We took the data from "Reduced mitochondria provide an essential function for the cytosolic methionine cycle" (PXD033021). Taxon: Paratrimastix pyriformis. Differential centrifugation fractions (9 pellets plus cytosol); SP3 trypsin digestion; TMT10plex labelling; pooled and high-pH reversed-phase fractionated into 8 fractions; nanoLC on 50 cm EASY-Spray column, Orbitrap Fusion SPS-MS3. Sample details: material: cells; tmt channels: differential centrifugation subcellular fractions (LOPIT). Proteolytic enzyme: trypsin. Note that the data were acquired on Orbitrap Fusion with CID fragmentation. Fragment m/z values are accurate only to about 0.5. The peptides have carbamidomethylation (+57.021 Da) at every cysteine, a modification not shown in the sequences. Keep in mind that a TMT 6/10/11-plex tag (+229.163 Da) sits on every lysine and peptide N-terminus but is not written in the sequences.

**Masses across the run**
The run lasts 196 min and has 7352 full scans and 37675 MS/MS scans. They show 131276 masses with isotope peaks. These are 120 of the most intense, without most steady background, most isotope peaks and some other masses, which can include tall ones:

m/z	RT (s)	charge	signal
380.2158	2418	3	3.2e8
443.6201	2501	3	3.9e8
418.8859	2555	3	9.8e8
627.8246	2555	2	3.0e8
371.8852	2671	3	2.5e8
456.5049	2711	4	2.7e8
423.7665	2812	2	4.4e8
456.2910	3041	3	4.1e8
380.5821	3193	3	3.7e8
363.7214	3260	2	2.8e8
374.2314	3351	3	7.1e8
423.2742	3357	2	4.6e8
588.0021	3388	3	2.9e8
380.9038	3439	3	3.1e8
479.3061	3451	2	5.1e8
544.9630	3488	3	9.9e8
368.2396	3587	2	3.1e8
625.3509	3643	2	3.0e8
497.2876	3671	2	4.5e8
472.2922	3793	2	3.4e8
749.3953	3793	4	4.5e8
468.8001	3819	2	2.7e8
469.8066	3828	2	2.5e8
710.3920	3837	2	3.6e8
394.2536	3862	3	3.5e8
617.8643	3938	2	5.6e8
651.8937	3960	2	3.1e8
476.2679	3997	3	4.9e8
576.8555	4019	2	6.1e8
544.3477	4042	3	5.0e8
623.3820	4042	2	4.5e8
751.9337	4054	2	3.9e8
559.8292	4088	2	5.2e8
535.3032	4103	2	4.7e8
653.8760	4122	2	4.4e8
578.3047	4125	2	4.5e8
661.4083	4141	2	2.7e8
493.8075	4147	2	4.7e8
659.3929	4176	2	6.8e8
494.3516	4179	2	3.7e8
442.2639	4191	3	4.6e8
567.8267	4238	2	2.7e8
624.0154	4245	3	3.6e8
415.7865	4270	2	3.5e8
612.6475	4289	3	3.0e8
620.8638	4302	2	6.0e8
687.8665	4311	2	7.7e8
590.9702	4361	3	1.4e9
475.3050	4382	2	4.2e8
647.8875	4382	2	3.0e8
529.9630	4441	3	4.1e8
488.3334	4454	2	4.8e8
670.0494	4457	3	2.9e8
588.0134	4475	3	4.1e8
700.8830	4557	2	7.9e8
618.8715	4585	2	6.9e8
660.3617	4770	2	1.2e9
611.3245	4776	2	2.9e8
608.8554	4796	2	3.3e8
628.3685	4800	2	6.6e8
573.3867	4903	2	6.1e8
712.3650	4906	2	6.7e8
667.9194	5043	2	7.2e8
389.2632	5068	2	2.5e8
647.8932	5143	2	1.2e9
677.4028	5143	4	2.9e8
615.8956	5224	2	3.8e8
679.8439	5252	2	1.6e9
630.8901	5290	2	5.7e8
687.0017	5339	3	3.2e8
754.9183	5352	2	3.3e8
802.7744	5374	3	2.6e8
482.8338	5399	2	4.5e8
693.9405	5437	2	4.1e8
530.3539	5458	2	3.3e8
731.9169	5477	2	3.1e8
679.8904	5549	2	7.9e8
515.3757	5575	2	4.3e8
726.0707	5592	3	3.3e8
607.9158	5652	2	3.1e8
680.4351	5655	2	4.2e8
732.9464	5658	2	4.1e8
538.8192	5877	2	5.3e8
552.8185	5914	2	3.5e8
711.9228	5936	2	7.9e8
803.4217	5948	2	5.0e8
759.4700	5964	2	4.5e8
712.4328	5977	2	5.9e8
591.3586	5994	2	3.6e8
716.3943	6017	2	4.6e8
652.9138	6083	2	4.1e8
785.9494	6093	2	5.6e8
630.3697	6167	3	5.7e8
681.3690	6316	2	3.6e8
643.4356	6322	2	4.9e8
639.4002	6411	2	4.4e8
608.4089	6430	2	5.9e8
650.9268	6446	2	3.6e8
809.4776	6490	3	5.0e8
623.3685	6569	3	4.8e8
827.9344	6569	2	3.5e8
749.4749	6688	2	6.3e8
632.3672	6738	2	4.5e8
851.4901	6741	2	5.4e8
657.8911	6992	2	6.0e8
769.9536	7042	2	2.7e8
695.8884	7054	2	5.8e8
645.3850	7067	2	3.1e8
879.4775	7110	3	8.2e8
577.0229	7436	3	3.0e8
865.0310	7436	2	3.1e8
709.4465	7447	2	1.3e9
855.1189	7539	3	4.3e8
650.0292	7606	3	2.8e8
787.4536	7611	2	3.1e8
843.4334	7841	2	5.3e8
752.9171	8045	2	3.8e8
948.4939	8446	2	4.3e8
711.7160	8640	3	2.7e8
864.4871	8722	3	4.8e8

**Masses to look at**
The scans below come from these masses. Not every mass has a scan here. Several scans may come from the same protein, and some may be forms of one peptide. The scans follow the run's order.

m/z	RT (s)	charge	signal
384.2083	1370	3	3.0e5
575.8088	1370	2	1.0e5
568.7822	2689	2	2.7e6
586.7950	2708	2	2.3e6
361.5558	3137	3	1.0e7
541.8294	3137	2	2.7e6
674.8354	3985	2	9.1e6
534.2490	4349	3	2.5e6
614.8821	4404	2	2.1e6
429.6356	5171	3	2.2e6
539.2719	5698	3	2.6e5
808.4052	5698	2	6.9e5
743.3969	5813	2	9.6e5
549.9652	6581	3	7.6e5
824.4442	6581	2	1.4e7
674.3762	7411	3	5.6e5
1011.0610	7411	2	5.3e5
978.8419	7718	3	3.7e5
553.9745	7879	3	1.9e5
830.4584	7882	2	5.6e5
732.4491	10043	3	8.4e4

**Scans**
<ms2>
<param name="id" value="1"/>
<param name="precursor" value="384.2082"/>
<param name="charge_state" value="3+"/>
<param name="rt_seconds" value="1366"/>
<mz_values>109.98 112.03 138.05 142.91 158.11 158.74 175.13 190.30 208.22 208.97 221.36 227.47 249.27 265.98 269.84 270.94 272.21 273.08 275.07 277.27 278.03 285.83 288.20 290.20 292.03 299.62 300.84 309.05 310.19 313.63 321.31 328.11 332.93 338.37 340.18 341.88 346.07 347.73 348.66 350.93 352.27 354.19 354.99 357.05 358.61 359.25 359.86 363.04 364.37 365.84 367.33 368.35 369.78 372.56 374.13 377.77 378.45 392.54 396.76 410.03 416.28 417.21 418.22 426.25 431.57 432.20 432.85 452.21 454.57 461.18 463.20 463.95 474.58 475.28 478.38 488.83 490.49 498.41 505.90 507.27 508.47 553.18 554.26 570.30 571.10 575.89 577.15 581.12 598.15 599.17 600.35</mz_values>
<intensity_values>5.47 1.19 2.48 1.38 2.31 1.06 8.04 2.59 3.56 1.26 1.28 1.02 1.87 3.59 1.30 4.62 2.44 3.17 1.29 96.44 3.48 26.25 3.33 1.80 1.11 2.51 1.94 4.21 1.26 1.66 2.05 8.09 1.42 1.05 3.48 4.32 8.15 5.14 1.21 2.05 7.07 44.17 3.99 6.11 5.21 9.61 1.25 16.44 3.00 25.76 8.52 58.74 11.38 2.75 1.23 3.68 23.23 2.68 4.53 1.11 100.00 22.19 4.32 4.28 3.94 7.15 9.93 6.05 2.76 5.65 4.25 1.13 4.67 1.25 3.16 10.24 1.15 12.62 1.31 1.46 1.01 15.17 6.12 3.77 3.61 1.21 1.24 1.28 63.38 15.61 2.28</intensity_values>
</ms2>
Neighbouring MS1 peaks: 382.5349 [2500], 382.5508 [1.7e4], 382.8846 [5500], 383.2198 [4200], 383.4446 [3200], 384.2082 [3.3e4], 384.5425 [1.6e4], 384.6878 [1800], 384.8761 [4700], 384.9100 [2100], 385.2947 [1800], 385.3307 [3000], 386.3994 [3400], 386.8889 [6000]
Peak labels: imm H 109.98, y1-17 158.11, y1 175.13, y5^2 277.27, y2 288.20, y6^2 346.07, y3 359.25, b4^2 368.35, prec-18^3 378.45, y4 416.28, y4 13C 417.21, b2 461.18, b7^2 488.83, y5 553.18, y5 13C 554.26, a3 570.30
Assignment: ACHHGALR
How sure: almost certain
From: 4-hydroxyphenylacetate decarboxylase-activating enzyme fusion protein (PAPYR_2001, A0ABQ8UUK9)

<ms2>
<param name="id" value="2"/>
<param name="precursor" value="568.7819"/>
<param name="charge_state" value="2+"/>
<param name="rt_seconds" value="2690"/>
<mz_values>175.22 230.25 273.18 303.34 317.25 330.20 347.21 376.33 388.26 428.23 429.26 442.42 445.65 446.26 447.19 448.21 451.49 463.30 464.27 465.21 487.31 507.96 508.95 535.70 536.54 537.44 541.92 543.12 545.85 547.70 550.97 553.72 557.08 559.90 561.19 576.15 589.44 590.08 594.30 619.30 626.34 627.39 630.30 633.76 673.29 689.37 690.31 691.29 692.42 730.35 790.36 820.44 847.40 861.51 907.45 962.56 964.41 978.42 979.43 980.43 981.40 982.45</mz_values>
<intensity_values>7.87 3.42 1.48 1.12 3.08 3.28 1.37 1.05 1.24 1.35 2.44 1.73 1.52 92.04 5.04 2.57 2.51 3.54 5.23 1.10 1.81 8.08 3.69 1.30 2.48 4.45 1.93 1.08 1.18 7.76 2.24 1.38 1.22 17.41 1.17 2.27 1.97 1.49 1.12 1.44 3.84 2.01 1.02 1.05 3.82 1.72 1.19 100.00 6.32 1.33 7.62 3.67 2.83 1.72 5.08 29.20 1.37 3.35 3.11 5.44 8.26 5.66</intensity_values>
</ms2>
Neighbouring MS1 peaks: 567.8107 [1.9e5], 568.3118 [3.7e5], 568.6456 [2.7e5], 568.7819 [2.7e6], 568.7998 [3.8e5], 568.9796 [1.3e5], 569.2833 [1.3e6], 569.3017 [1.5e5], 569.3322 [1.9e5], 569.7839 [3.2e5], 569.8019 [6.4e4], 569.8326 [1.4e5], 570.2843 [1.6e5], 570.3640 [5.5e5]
Peak labels: y1 175.22, b1 317.25, y3-17 330.20, y4-17 429.26, y4 446.26, y4 13C 447.19, prec-18^2 559.90, b3 576.15, b4-18 673.29, b4 691.29, b4 13C 692.42, b5 790.36, y7 820.44, b6 847.40, b7 962.56
Assignment: SMQDVGDR
How sure: almost certain
From: 4-hydroxyphenylacetate decarboxylase-activating enzyme fusion protein (PAPYR_2001, A0ABQ8UUK9)

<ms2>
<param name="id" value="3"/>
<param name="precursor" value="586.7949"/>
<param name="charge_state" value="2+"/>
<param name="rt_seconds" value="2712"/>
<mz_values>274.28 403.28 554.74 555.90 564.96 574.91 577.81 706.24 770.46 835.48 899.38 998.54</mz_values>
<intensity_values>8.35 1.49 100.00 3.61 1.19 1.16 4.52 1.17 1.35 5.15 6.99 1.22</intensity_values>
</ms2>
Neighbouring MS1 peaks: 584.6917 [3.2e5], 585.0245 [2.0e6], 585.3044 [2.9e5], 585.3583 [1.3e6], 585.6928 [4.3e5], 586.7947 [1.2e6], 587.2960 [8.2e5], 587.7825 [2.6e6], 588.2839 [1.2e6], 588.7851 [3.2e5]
Peak labels: y2 274.28, y3 403.28, prec-18^2 577.81, b4 770.46, b5 899.38, b6 998.54
Assignment: YTM(+15.99)EEVR
How sure: highly likely
From: 4-hydroxyphenylacetate decarboxylase-activating enzyme fusion protein (PAPYR_2001, A0ABQ8UUK9)

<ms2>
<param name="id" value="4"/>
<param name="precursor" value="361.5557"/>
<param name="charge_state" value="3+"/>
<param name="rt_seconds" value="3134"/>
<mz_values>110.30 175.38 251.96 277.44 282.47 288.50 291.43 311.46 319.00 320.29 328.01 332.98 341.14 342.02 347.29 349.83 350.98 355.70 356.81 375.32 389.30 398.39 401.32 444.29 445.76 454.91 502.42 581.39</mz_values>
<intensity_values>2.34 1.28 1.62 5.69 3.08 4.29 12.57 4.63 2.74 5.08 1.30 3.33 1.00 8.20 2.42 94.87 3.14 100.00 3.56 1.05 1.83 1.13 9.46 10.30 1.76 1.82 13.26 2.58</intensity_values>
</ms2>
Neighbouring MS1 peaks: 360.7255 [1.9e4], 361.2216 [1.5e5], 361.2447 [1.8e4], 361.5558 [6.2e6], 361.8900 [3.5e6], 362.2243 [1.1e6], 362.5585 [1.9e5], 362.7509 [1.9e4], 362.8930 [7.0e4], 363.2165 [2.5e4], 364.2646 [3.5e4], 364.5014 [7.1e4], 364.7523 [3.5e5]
Peak labels: b3^2 291.43, y5-18^2 311.46, y5^2 320.29, b4^2 342.02, prec-18^3 355.70, y3 401.32, b2 444.29, y4 502.42, b3 581.39
Assignment: VDHTLIR
How sure: highly likely
From: 4-hydroxyphenylacetate decarboxylase-activating enzyme fusion protein (PAPYR_2001, A0ABQ8UUK9)

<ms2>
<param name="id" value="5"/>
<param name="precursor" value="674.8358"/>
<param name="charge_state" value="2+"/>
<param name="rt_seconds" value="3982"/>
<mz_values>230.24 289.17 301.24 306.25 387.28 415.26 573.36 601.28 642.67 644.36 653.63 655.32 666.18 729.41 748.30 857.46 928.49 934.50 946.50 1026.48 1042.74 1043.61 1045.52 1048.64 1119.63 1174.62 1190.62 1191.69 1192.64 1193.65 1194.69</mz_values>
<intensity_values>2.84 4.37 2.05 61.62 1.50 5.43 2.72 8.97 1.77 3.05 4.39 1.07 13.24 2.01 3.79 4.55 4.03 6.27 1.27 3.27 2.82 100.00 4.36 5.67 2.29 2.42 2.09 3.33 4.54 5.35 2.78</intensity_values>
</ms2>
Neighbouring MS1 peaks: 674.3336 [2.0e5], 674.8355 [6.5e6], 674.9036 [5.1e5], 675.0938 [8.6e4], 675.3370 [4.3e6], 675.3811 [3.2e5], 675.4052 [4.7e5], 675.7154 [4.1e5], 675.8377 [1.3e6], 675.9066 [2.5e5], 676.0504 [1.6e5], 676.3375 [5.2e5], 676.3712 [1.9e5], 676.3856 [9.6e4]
Peak labels: y2-17 289.17, b1 301.24, y2 306.25, a2 387.28, b2 415.26, a3 573.36, b3 601.28, a4 644.36, b4-17 655.32, prec-18^2 666.18, b5 729.41, y7 748.30, b6 857.46, b7 928.49, y8 934.50, b8-17 1026.48, b8 1043.61, y9 1048.64, b9 1174.62
Assignment: ANWAGQADMR
How sure: almost certain
From: 4-hydroxyphenylacetate decarboxylase-activating enzyme fusion protein (PAPYR_2001, A0ABQ8UUK9)

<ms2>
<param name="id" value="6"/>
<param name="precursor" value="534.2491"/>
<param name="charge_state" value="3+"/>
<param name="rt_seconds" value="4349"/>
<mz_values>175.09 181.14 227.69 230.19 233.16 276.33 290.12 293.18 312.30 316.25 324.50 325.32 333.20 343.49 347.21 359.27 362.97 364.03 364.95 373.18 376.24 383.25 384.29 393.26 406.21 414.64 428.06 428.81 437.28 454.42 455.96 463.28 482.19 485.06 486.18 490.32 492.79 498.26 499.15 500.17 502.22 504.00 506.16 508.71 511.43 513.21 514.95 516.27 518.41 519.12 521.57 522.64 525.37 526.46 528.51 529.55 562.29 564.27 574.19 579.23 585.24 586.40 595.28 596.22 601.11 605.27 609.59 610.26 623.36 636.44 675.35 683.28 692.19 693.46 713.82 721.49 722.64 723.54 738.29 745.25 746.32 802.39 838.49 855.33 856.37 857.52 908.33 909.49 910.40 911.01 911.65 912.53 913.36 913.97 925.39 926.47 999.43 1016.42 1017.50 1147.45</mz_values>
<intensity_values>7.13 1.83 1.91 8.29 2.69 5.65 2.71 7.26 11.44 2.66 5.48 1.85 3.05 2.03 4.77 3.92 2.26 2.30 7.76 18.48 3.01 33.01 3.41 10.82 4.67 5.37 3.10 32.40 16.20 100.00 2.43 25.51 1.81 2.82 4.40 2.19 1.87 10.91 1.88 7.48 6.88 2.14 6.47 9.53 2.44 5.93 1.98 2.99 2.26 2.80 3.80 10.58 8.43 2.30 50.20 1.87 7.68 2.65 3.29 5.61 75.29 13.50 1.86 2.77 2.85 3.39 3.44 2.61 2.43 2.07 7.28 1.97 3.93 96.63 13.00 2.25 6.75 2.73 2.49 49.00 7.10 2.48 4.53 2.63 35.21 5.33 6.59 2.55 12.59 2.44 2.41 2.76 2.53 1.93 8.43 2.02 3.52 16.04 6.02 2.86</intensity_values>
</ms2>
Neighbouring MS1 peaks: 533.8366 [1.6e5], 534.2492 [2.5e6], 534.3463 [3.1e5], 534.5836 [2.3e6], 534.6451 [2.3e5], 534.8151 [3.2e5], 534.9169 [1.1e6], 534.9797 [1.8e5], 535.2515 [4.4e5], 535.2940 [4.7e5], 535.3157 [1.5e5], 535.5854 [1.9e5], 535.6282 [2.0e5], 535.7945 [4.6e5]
Peak labels: y1 175.09, y5^2 293.18, y2 312.30, y6^2 373.18, y3 383.25, y3 13C 384.29, b1 393.26, b4^2 428.81, y4-17 437.28, y4 454.42, b5^2 508.71, prec-18^3 528.51, b2 579.23, y5 585.24, y5 13C 586.40, b3-18 675.35, b3 693.46, b9^2 713.82, y6 745.25, y6 13C 746.32, b4 856.37, b4 13C 857.52, y7 908.33, y7 13C 909.49, b5 1016.42, b5 13C 1017.50, b6 1147.45
Assignment: YWNYCMAAHR
How sure: almost certain
From: 4-hydroxyphenylacetate decarboxylase-activating enzyme fusion protein (PAPYR_2001, A0ABQ8UUK9)

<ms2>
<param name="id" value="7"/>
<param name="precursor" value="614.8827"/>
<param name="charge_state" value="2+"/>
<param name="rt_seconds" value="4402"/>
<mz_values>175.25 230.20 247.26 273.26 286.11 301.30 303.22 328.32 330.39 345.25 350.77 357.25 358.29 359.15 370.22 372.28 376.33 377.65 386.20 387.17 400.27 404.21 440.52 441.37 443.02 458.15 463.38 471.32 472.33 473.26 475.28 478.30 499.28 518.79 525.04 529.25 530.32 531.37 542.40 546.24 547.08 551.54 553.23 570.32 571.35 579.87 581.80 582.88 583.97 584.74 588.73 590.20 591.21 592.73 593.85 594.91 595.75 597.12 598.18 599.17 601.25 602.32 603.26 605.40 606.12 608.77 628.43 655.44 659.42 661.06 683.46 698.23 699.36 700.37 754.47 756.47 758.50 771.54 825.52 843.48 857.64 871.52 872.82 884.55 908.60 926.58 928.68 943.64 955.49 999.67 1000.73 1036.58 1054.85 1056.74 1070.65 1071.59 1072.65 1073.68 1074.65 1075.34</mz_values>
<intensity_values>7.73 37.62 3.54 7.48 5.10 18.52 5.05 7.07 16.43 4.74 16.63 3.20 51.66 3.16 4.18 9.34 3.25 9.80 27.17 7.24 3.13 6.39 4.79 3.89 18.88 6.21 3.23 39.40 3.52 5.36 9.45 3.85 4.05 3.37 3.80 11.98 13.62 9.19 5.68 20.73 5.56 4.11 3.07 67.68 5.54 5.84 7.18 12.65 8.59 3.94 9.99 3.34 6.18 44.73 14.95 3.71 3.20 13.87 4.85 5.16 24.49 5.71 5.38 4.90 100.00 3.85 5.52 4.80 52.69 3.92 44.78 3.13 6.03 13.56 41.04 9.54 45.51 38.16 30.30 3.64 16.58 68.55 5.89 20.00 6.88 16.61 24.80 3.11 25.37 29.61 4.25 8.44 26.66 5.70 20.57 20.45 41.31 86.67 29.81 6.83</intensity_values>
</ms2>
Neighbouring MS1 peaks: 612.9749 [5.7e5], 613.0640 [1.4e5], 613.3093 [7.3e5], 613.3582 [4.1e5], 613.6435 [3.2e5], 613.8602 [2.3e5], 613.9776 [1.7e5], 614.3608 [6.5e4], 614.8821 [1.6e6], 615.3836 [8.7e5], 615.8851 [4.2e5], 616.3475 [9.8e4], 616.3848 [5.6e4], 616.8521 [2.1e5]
Peak labels: y1 175.25, y2-17 286.11, y2 303.22, b1 358.29, b1 13C 359.15, y3-18 386.20, y3 404.21, b2 471.32, b2 13C 472.33, y4 475.28, y5-17 529.25, a3 542.40, y5 546.24, y5 13C 547.08, b3 570.32, b3 13C 571.35, prec-18^2 606.12, a4 655.44, y6 659.42, b4 683.46, b5 754.47, y7 758.50, b6 825.52, y8 871.52, b7-18 908.60, b7 926.58, b8-18 1036.58
Assignment: QLVIAATQR
How sure: almost certain
From: Uncharacterized protein (PAPYR_9259, A0ABQ8UEF6)

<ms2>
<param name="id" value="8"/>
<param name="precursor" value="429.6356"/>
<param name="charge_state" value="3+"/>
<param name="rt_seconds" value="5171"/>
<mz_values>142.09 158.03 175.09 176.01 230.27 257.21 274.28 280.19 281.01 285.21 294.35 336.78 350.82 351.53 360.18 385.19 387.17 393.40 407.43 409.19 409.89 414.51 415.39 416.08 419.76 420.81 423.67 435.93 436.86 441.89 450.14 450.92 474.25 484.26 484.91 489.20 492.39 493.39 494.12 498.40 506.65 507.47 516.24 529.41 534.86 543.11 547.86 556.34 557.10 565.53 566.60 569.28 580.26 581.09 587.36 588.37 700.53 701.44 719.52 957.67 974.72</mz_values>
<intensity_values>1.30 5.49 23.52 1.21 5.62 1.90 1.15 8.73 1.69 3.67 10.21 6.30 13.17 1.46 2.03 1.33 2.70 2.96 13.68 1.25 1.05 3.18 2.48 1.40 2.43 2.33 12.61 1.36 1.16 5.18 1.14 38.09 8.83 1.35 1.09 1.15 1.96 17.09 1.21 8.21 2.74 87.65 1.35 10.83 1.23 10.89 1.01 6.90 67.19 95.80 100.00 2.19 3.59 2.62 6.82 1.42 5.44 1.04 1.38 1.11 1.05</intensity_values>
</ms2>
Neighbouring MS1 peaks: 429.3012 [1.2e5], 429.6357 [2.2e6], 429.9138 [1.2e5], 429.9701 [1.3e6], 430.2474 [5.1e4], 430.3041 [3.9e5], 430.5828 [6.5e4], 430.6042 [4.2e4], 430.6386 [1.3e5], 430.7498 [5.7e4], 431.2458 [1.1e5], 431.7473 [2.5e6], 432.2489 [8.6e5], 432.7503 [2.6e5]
Peak labels: y1-17 158.03, y1 175.09, y5-18^2 285.21, y5^2 or b1^2 294.35, y6^2 or b2^2 350.82, y3 387.17, b3^2 407.43, prec-18^3 423.67, b4-18^2 441.89, b4^2 450.92, y4 474.25, b5-18^2 498.40, b5^2 507.47, b6^2 557.10, y5-18 569.28
Assignment: KLLSLVR
How sure: almost certain
From: 4-hydroxyphenylacetate decarboxylase-activating enzyme fusion protein (PAPYR_2001, A0ABQ8UUK9)

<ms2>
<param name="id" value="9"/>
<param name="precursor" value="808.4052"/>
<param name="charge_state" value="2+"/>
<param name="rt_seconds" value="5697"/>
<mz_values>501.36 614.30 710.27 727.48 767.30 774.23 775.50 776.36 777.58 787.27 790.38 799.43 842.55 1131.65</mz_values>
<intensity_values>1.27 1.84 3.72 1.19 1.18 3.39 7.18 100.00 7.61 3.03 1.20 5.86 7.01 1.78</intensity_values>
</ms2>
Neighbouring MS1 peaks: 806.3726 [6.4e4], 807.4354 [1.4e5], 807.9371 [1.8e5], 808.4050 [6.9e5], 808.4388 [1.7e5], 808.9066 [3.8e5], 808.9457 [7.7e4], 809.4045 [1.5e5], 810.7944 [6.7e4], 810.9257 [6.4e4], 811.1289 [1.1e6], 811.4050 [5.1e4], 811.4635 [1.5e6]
Peak labels: b3 501.36, y4 614.30, b5 727.48, y5 774.23, prec-18^2 799.43, b6 842.55, b8 1131.65
Assignment: ASLIIDCEYM(+15.99)R
How sure: highly likely
From: 4-hydroxyphenylacetate decarboxylase-activating enzyme fusion protein (PAPYR_2001, A0ABQ8UUK9)

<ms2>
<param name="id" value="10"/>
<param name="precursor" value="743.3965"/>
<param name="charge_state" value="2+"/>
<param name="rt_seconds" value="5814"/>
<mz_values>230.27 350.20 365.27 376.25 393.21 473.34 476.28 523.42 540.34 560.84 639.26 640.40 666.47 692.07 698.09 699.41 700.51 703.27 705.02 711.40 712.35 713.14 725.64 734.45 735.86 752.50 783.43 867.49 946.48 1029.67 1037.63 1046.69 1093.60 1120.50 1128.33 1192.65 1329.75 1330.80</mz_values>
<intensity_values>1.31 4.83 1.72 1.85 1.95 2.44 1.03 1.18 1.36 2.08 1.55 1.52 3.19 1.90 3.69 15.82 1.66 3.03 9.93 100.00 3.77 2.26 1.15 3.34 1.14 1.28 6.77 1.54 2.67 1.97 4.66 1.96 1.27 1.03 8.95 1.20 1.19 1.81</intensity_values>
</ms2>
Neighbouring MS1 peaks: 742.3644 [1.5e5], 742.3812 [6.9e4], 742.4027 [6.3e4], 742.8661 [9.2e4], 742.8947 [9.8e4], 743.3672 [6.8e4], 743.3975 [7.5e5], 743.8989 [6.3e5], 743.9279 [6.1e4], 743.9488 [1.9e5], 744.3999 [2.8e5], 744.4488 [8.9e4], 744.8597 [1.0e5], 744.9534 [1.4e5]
Peak labels: y1 376.25, b1 393.21, b3 703.27, prec-18^2 734.45, y4 783.43, y5 946.48
Assignment: YM(+15.99)YPYFK
How sure: highly likely
From: 4-hydroxyphenylacetate decarboxylase-activating enzyme fusion protein (PAPYR_2001, A0ABQ8UUK9)

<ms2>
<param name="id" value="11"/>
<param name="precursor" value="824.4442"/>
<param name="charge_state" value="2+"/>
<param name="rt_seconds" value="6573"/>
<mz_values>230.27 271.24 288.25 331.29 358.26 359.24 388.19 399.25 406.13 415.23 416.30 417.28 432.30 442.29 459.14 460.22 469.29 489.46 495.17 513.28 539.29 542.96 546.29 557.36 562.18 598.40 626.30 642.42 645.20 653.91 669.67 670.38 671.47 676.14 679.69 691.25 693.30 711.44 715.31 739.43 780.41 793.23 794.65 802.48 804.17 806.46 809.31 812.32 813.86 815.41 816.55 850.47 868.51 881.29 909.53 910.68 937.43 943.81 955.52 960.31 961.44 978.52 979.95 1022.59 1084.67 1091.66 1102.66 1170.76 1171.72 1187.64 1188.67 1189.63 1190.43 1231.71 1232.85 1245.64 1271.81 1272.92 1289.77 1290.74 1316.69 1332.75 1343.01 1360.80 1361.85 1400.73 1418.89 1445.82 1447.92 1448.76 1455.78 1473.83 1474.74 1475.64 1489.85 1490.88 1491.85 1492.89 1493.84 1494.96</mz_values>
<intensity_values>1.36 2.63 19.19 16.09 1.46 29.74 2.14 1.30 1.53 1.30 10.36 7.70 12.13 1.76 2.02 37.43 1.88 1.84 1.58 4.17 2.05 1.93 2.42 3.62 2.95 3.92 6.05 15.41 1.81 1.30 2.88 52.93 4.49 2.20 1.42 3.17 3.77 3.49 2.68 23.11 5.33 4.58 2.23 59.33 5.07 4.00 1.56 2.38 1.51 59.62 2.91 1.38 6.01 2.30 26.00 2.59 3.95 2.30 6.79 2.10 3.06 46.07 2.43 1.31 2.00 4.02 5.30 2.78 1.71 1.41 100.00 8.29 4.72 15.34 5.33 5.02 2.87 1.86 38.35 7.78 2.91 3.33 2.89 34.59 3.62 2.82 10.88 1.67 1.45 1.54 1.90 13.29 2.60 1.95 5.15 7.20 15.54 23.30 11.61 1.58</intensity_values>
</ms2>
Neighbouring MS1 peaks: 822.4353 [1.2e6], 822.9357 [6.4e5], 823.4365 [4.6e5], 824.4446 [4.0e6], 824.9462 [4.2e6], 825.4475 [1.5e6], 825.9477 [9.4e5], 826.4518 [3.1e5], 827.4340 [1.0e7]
Peak labels: y2-17 271.24, y2 288.25, a1 331.29, b1 359.24, y3 417.28, a2 432.30, b2 460.22, b3-18 539.29, y4 546.29, b3 557.36, a4 642.42, b4 670.38, b4 13C 671.47, y5 693.30, a5 739.43, y6 780.41, prec-18^2 815.41, b6 868.51, b7 955.52, y8-17 961.44, y8 978.52, b8-18 1084.67, y9 1091.66, b8 1102.66, y10-18 1170.76, y10 1188.67, y10 13C 1189.63, b9 1231.71, b9 13C 1232.85, y11 1289.77, y11 13C 1290.74, a10 1332.75, b10 1360.80, b10 13C 1361.85, b11-18 1455.78, b11 1473.83, b11 13C 1474.74
Assignment: ETPLPTSFEELR
How sure: almost certain
From: 4-hydroxyphenylacetate decarboxylase-activating enzyme fusion protein (PAPYR_2001, A0ABQ8UUK9)

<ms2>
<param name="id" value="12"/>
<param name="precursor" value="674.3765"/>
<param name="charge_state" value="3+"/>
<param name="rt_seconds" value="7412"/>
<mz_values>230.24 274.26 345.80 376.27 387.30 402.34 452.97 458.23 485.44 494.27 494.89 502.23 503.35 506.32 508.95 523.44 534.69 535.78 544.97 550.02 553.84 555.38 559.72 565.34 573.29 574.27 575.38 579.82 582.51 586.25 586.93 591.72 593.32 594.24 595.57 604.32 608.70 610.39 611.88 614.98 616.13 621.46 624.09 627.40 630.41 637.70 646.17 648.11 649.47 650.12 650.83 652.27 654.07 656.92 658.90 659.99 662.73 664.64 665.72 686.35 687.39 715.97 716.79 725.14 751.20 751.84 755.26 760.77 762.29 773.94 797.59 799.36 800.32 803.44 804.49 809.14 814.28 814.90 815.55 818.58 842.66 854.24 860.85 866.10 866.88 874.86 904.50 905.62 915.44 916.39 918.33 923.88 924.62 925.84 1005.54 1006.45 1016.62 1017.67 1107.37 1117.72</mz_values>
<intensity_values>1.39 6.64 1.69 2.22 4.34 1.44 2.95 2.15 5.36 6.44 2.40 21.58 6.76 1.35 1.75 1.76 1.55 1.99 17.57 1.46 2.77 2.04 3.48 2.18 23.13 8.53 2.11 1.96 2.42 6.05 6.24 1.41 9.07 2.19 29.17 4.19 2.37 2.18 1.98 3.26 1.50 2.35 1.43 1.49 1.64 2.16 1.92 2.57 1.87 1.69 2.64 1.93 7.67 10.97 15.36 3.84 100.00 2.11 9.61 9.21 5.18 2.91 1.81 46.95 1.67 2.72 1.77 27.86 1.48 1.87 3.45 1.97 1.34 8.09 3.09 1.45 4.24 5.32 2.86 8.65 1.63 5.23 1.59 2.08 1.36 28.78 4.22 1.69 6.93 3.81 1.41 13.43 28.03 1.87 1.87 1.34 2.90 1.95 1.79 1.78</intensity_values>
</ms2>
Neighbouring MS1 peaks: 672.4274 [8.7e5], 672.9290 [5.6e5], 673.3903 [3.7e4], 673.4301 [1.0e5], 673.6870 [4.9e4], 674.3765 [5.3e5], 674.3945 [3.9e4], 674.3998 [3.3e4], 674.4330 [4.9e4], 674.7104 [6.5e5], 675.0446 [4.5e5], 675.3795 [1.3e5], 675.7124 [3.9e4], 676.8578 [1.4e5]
Peak labels: y2 274.26, y3 387.30, y8^2 458.23, a2 494.27, y4 502.23, y4 13C 503.35, b8-18^2 544.97, b8^2 553.84, y5-18 555.38, a3 565.34, y5 573.29, y5 13C 574.27, b3 593.32, b3 13C 594.24, b9-18^2 595.57, b9^2 604.32, y6 686.35, y6 13C 687.39, b11^2 725.14, b12^2 760.77, b5 803.44, b5 13C 804.49, b14^2 874.86, b6 904.50, b6 13C 905.62, b15^2 923.88, y9 1016.62, y9 13C 1017.67
Assignment: EYAPITTTTQLADIVR
How sure: almost certain
From: Ubiquitin thioesterase OTU1 (PAPYR_6932, A0ABQ8UE52)

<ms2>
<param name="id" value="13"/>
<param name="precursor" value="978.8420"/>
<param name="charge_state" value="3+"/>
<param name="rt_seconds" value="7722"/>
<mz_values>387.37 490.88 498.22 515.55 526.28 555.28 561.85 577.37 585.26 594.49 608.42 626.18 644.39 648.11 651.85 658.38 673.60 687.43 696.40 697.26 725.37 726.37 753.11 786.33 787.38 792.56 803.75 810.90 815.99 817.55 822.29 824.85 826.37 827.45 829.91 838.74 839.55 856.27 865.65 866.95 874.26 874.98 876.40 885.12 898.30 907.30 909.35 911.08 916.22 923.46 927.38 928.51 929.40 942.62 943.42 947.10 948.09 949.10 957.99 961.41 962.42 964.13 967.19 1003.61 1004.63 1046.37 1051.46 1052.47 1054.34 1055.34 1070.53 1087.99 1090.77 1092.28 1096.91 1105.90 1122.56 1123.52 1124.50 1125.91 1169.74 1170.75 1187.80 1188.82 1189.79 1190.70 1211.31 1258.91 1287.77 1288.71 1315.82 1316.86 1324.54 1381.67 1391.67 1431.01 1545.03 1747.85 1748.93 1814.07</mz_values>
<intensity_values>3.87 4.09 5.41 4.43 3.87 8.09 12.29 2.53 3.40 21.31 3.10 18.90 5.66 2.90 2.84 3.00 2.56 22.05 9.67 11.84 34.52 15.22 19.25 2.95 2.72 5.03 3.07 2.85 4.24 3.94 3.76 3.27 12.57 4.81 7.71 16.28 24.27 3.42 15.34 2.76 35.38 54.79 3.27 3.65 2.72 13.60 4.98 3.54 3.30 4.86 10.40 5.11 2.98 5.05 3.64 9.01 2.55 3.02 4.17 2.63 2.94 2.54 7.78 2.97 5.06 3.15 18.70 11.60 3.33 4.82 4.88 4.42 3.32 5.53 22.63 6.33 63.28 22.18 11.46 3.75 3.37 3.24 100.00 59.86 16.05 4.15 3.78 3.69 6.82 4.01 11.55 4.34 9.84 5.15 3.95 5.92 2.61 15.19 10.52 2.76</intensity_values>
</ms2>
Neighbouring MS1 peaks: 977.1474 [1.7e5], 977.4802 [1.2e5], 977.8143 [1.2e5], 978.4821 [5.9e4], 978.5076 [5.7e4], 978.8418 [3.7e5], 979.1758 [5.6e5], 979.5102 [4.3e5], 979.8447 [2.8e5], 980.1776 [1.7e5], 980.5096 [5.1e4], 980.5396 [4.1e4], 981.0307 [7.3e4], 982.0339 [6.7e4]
Peak labels: y3 387.37, b10^2 561.85, b3 577.37, y10^2 594.49, b13-18^2 687.43, b13^2 696.40, y6 725.37, y6 13C 726.37, b14^2 753.11, b6 822.29, y7 826.37, y7 13C 827.45, b16^2 838.74, b17-18^2 865.65, b17^2 874.26, y17^2 907.30, b7 909.35, y8 927.38, y8 13C 928.51, y18^2 942.62, b8-18 962.42, b9 1051.46, b9 13C 1052.47, y9 1090.77, b10 1122.56, b10 13C 1123.52, y10-18 1169.74, y10 1187.80, y10 13C 1188.82, y11 1258.91, y12 1315.82, y12 13C 1316.86, b25^2 1324.54, b13 1391.67, b17 1747.85, b17 13C 1748.93
Assignment: SMEASSSAAAPTALDGAPYTTPIQVLR
How sure: almost certain
From: Uncharacterized protein (PAPYR_9259, A0ABQ8UEF6)

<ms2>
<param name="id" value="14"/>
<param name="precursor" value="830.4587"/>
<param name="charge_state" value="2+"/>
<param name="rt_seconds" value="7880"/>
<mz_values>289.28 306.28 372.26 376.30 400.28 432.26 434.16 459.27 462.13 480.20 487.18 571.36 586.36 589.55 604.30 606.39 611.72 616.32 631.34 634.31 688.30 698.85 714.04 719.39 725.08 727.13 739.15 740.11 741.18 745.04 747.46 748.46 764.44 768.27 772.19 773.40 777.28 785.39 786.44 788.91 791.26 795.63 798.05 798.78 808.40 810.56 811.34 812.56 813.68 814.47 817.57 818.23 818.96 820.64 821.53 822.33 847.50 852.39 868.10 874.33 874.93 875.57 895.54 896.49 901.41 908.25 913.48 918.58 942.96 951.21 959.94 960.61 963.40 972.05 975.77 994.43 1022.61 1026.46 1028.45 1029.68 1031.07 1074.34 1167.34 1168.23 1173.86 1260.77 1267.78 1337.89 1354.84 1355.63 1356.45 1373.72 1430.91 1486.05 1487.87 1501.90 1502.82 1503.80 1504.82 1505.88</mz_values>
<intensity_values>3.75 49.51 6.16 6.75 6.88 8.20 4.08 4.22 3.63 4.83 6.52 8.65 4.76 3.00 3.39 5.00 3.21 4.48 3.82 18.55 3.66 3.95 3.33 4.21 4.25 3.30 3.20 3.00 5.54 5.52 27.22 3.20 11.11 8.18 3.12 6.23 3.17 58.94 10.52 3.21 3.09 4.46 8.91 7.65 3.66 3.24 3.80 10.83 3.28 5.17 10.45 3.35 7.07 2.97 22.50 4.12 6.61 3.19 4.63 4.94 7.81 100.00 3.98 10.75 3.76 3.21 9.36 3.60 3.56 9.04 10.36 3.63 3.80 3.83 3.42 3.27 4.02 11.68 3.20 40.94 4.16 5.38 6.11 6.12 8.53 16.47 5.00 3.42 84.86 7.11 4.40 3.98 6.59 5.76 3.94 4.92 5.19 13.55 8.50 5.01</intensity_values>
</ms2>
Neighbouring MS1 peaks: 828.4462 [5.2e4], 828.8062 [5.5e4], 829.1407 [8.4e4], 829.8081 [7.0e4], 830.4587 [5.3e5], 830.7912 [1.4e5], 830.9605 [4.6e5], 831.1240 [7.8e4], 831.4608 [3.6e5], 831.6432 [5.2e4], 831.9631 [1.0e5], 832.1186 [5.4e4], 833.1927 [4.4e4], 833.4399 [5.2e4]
Peak labels: y2 306.28, a2 372.26, b2 400.28, a3 459.27, a4 606.39, b4-18 616.32, y5 631.34, b4 634.31, y6 688.30, b5 747.46, b5 13C 748.46, y7 785.39, y7 13C 786.44, prec-18^2 821.53, b6 875.57, y8-18 895.54, y8-17 896.49, y8 913.48, y9 1026.46, b8 1029.68, y10 1173.86, y11 1260.77, b11 1354.84, y12 1373.72
Assignment: GLSFLQPGPLDMR
How sure: almost certain
From: Ubiquitin thioesterase OTU1 (PAPYR_6932, A0ABQ8UE52)

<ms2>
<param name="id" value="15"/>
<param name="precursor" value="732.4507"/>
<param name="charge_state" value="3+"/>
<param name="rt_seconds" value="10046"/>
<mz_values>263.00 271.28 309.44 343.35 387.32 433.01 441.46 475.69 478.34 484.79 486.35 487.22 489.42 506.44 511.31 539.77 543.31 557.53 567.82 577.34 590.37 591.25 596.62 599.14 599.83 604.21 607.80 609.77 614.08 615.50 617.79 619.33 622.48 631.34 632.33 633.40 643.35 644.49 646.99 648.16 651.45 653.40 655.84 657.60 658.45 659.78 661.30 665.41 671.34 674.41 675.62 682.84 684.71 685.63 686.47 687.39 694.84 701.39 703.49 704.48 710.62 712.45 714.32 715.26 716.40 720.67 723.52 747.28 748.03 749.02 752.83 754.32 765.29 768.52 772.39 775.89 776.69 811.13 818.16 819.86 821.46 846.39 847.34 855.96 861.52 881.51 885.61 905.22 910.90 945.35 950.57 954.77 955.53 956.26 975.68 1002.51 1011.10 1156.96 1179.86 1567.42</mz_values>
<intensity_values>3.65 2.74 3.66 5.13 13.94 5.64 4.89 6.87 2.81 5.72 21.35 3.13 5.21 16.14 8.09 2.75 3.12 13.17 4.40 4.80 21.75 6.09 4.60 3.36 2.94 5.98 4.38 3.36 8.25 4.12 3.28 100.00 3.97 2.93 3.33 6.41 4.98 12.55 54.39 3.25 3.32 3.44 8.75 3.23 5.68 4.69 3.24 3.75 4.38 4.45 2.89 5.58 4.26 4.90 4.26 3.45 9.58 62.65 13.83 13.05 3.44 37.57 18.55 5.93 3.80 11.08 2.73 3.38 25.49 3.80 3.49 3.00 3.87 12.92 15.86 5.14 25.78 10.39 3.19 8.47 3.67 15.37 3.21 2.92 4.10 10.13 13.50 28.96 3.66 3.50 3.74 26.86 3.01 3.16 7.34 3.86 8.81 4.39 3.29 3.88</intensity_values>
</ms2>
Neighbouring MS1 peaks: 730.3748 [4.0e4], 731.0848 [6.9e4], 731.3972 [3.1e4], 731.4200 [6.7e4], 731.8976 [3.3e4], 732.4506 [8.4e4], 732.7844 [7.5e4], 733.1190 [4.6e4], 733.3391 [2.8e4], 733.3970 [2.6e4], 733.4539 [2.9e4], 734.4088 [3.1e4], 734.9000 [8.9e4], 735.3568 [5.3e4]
Peak labels: b1 343.35, y3 387.32, y4 486.35, y4 13C 487.22, b3 511.31, y5 557.53, b11-18^2 590.37, y6 644.49, b12-18^2 646.99, b5-18 651.45, b12^2 655.84, y7 701.39, b13-18^2 703.49, b13^2 712.45, y15^2 714.32, b14^2 748.03, b6 768.52, y8 772.39, b15^2 776.69, b16-18^2 811.13, b16^2 819.86, b7 881.51, y9 885.61, b18^2 905.22, b19^2 954.77, b20^2 1011.10
Assignment: LPASAVLSAGTLLAGSAVVLR
How sure: almost certain
From: Uncharacterized protein (PAPYR_9259, A0ABQ8UEF6)

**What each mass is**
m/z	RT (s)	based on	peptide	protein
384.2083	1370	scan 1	ACHHGALR	4-hydroxyphenylacetate decarboxylase-activating enzyme fusion protein (A0ABQ8UUK9)
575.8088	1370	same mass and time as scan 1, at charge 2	ACHHGALR	4-hydroxyphenylacetate decarboxylase-activating enzyme fusion protein (A0ABQ8UUK9)
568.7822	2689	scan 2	SMQDVGDR	4-hydroxyphenylacetate decarboxylase-activating enzyme fusion protein (A0ABQ8UUK9)
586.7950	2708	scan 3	YTM(+15.99)EEVR	4-hydroxyphenylacetate decarboxylase-activating enzyme fusion protein (A0ABQ8UUK9)
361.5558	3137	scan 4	VDHTLIR	4-hydroxyphenylacetate decarboxylase-activating enzyme fusion protein (A0ABQ8UUK9)
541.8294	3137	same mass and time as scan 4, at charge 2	VDHTLIR	4-hydroxyphenylacetate decarboxylase-activating enzyme fusion protein (A0ABQ8UUK9)
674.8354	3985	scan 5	ANWAGQADMR	4-hydroxyphenylacetate decarboxylase-activating enzyme fusion protein (A0ABQ8UUK9)
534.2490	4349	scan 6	YWNYCMAAHR	4-hydroxyphenylacetate decarboxylase-activating enzyme fusion protein (A0ABQ8UUK9)
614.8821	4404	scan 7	QLVIAATQR	Uncharacterized protein (A0ABQ8UEF6)
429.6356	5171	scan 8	KLLSLVR	4-hydroxyphenylacetate decarboxylase-activating enzyme fusion protein (A0ABQ8UUK9)
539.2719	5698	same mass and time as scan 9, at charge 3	ASLIIDCEYM(+15.99)R	4-hydroxyphenylacetate decarboxylase-activating enzyme fusion protein (A0ABQ8UUK9)
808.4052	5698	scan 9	ASLIIDCEYM(+15.99)R	4-hydroxyphenylacetate decarboxylase-activating enzyme fusion protein (A0ABQ8UUK9)
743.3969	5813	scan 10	YM(+15.99)YPYFK	4-hydroxyphenylacetate decarboxylase-activating enzyme fusion protein (A0ABQ8UUK9)
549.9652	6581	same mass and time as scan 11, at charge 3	ETPLPTSFEELR	4-hydroxyphenylacetate decarboxylase-activating enzyme fusion protein (A0ABQ8UUK9)
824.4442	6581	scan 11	ETPLPTSFEELR	4-hydroxyphenylacetate decarboxylase-activating enzyme fusion protein (A0ABQ8UUK9)
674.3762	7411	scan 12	EYAPITTTTQLADIVR	Ubiquitin thioesterase OTU1 (A0ABQ8UE52)
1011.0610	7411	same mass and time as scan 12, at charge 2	EYAPITTTTQLADIVR	Ubiquitin thioesterase OTU1 (A0ABQ8UE52)
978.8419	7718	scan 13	SMEASSSAAAPTALDGAPYTTPIQVLR	Uncharacterized protein (A0ABQ8UEF6)
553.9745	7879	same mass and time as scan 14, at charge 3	GLSFLQPGPLDMR	Ubiquitin thioesterase OTU1 (A0ABQ8UE52)
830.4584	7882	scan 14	GLSFLQPGPLDMR	Ubiquitin thioesterase OTU1 (A0ABQ8UE52)
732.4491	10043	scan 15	LPASAVLSAGTLLAGSAVVLR	Uncharacterized protein (A0ABQ8UEF6)

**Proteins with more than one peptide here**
- Scans 1, 2, 3, 4, 5, 6, 8, 9, 10 and 11: 10 peptides of 4-hydroxyphenylacetate decarboxylase-activating enzyme fusion protein (PAPYR_2001, A0ABQ8UUK9). These scans cover residues 5-15, 140-147, 306-312, 494-505, 522-531, 589-595, 600-609, 707-713, 734-740 and 932-939 of its 1169 residues.
- Scans 7, 13 and 15: 3 peptides of Uncharacterized protein (PAPYR_9259, A0ABQ8UEF6). These scans cover residues 4-39 and 379-399 of its 423 residues.
- Scans 12 and 14: 2 peptides of Ubiquitin thioesterase OTU1 (PAPYR_6932, A0ABQ8UE52). These scans cover residues 470-482 and 528-543 of its 777 residues.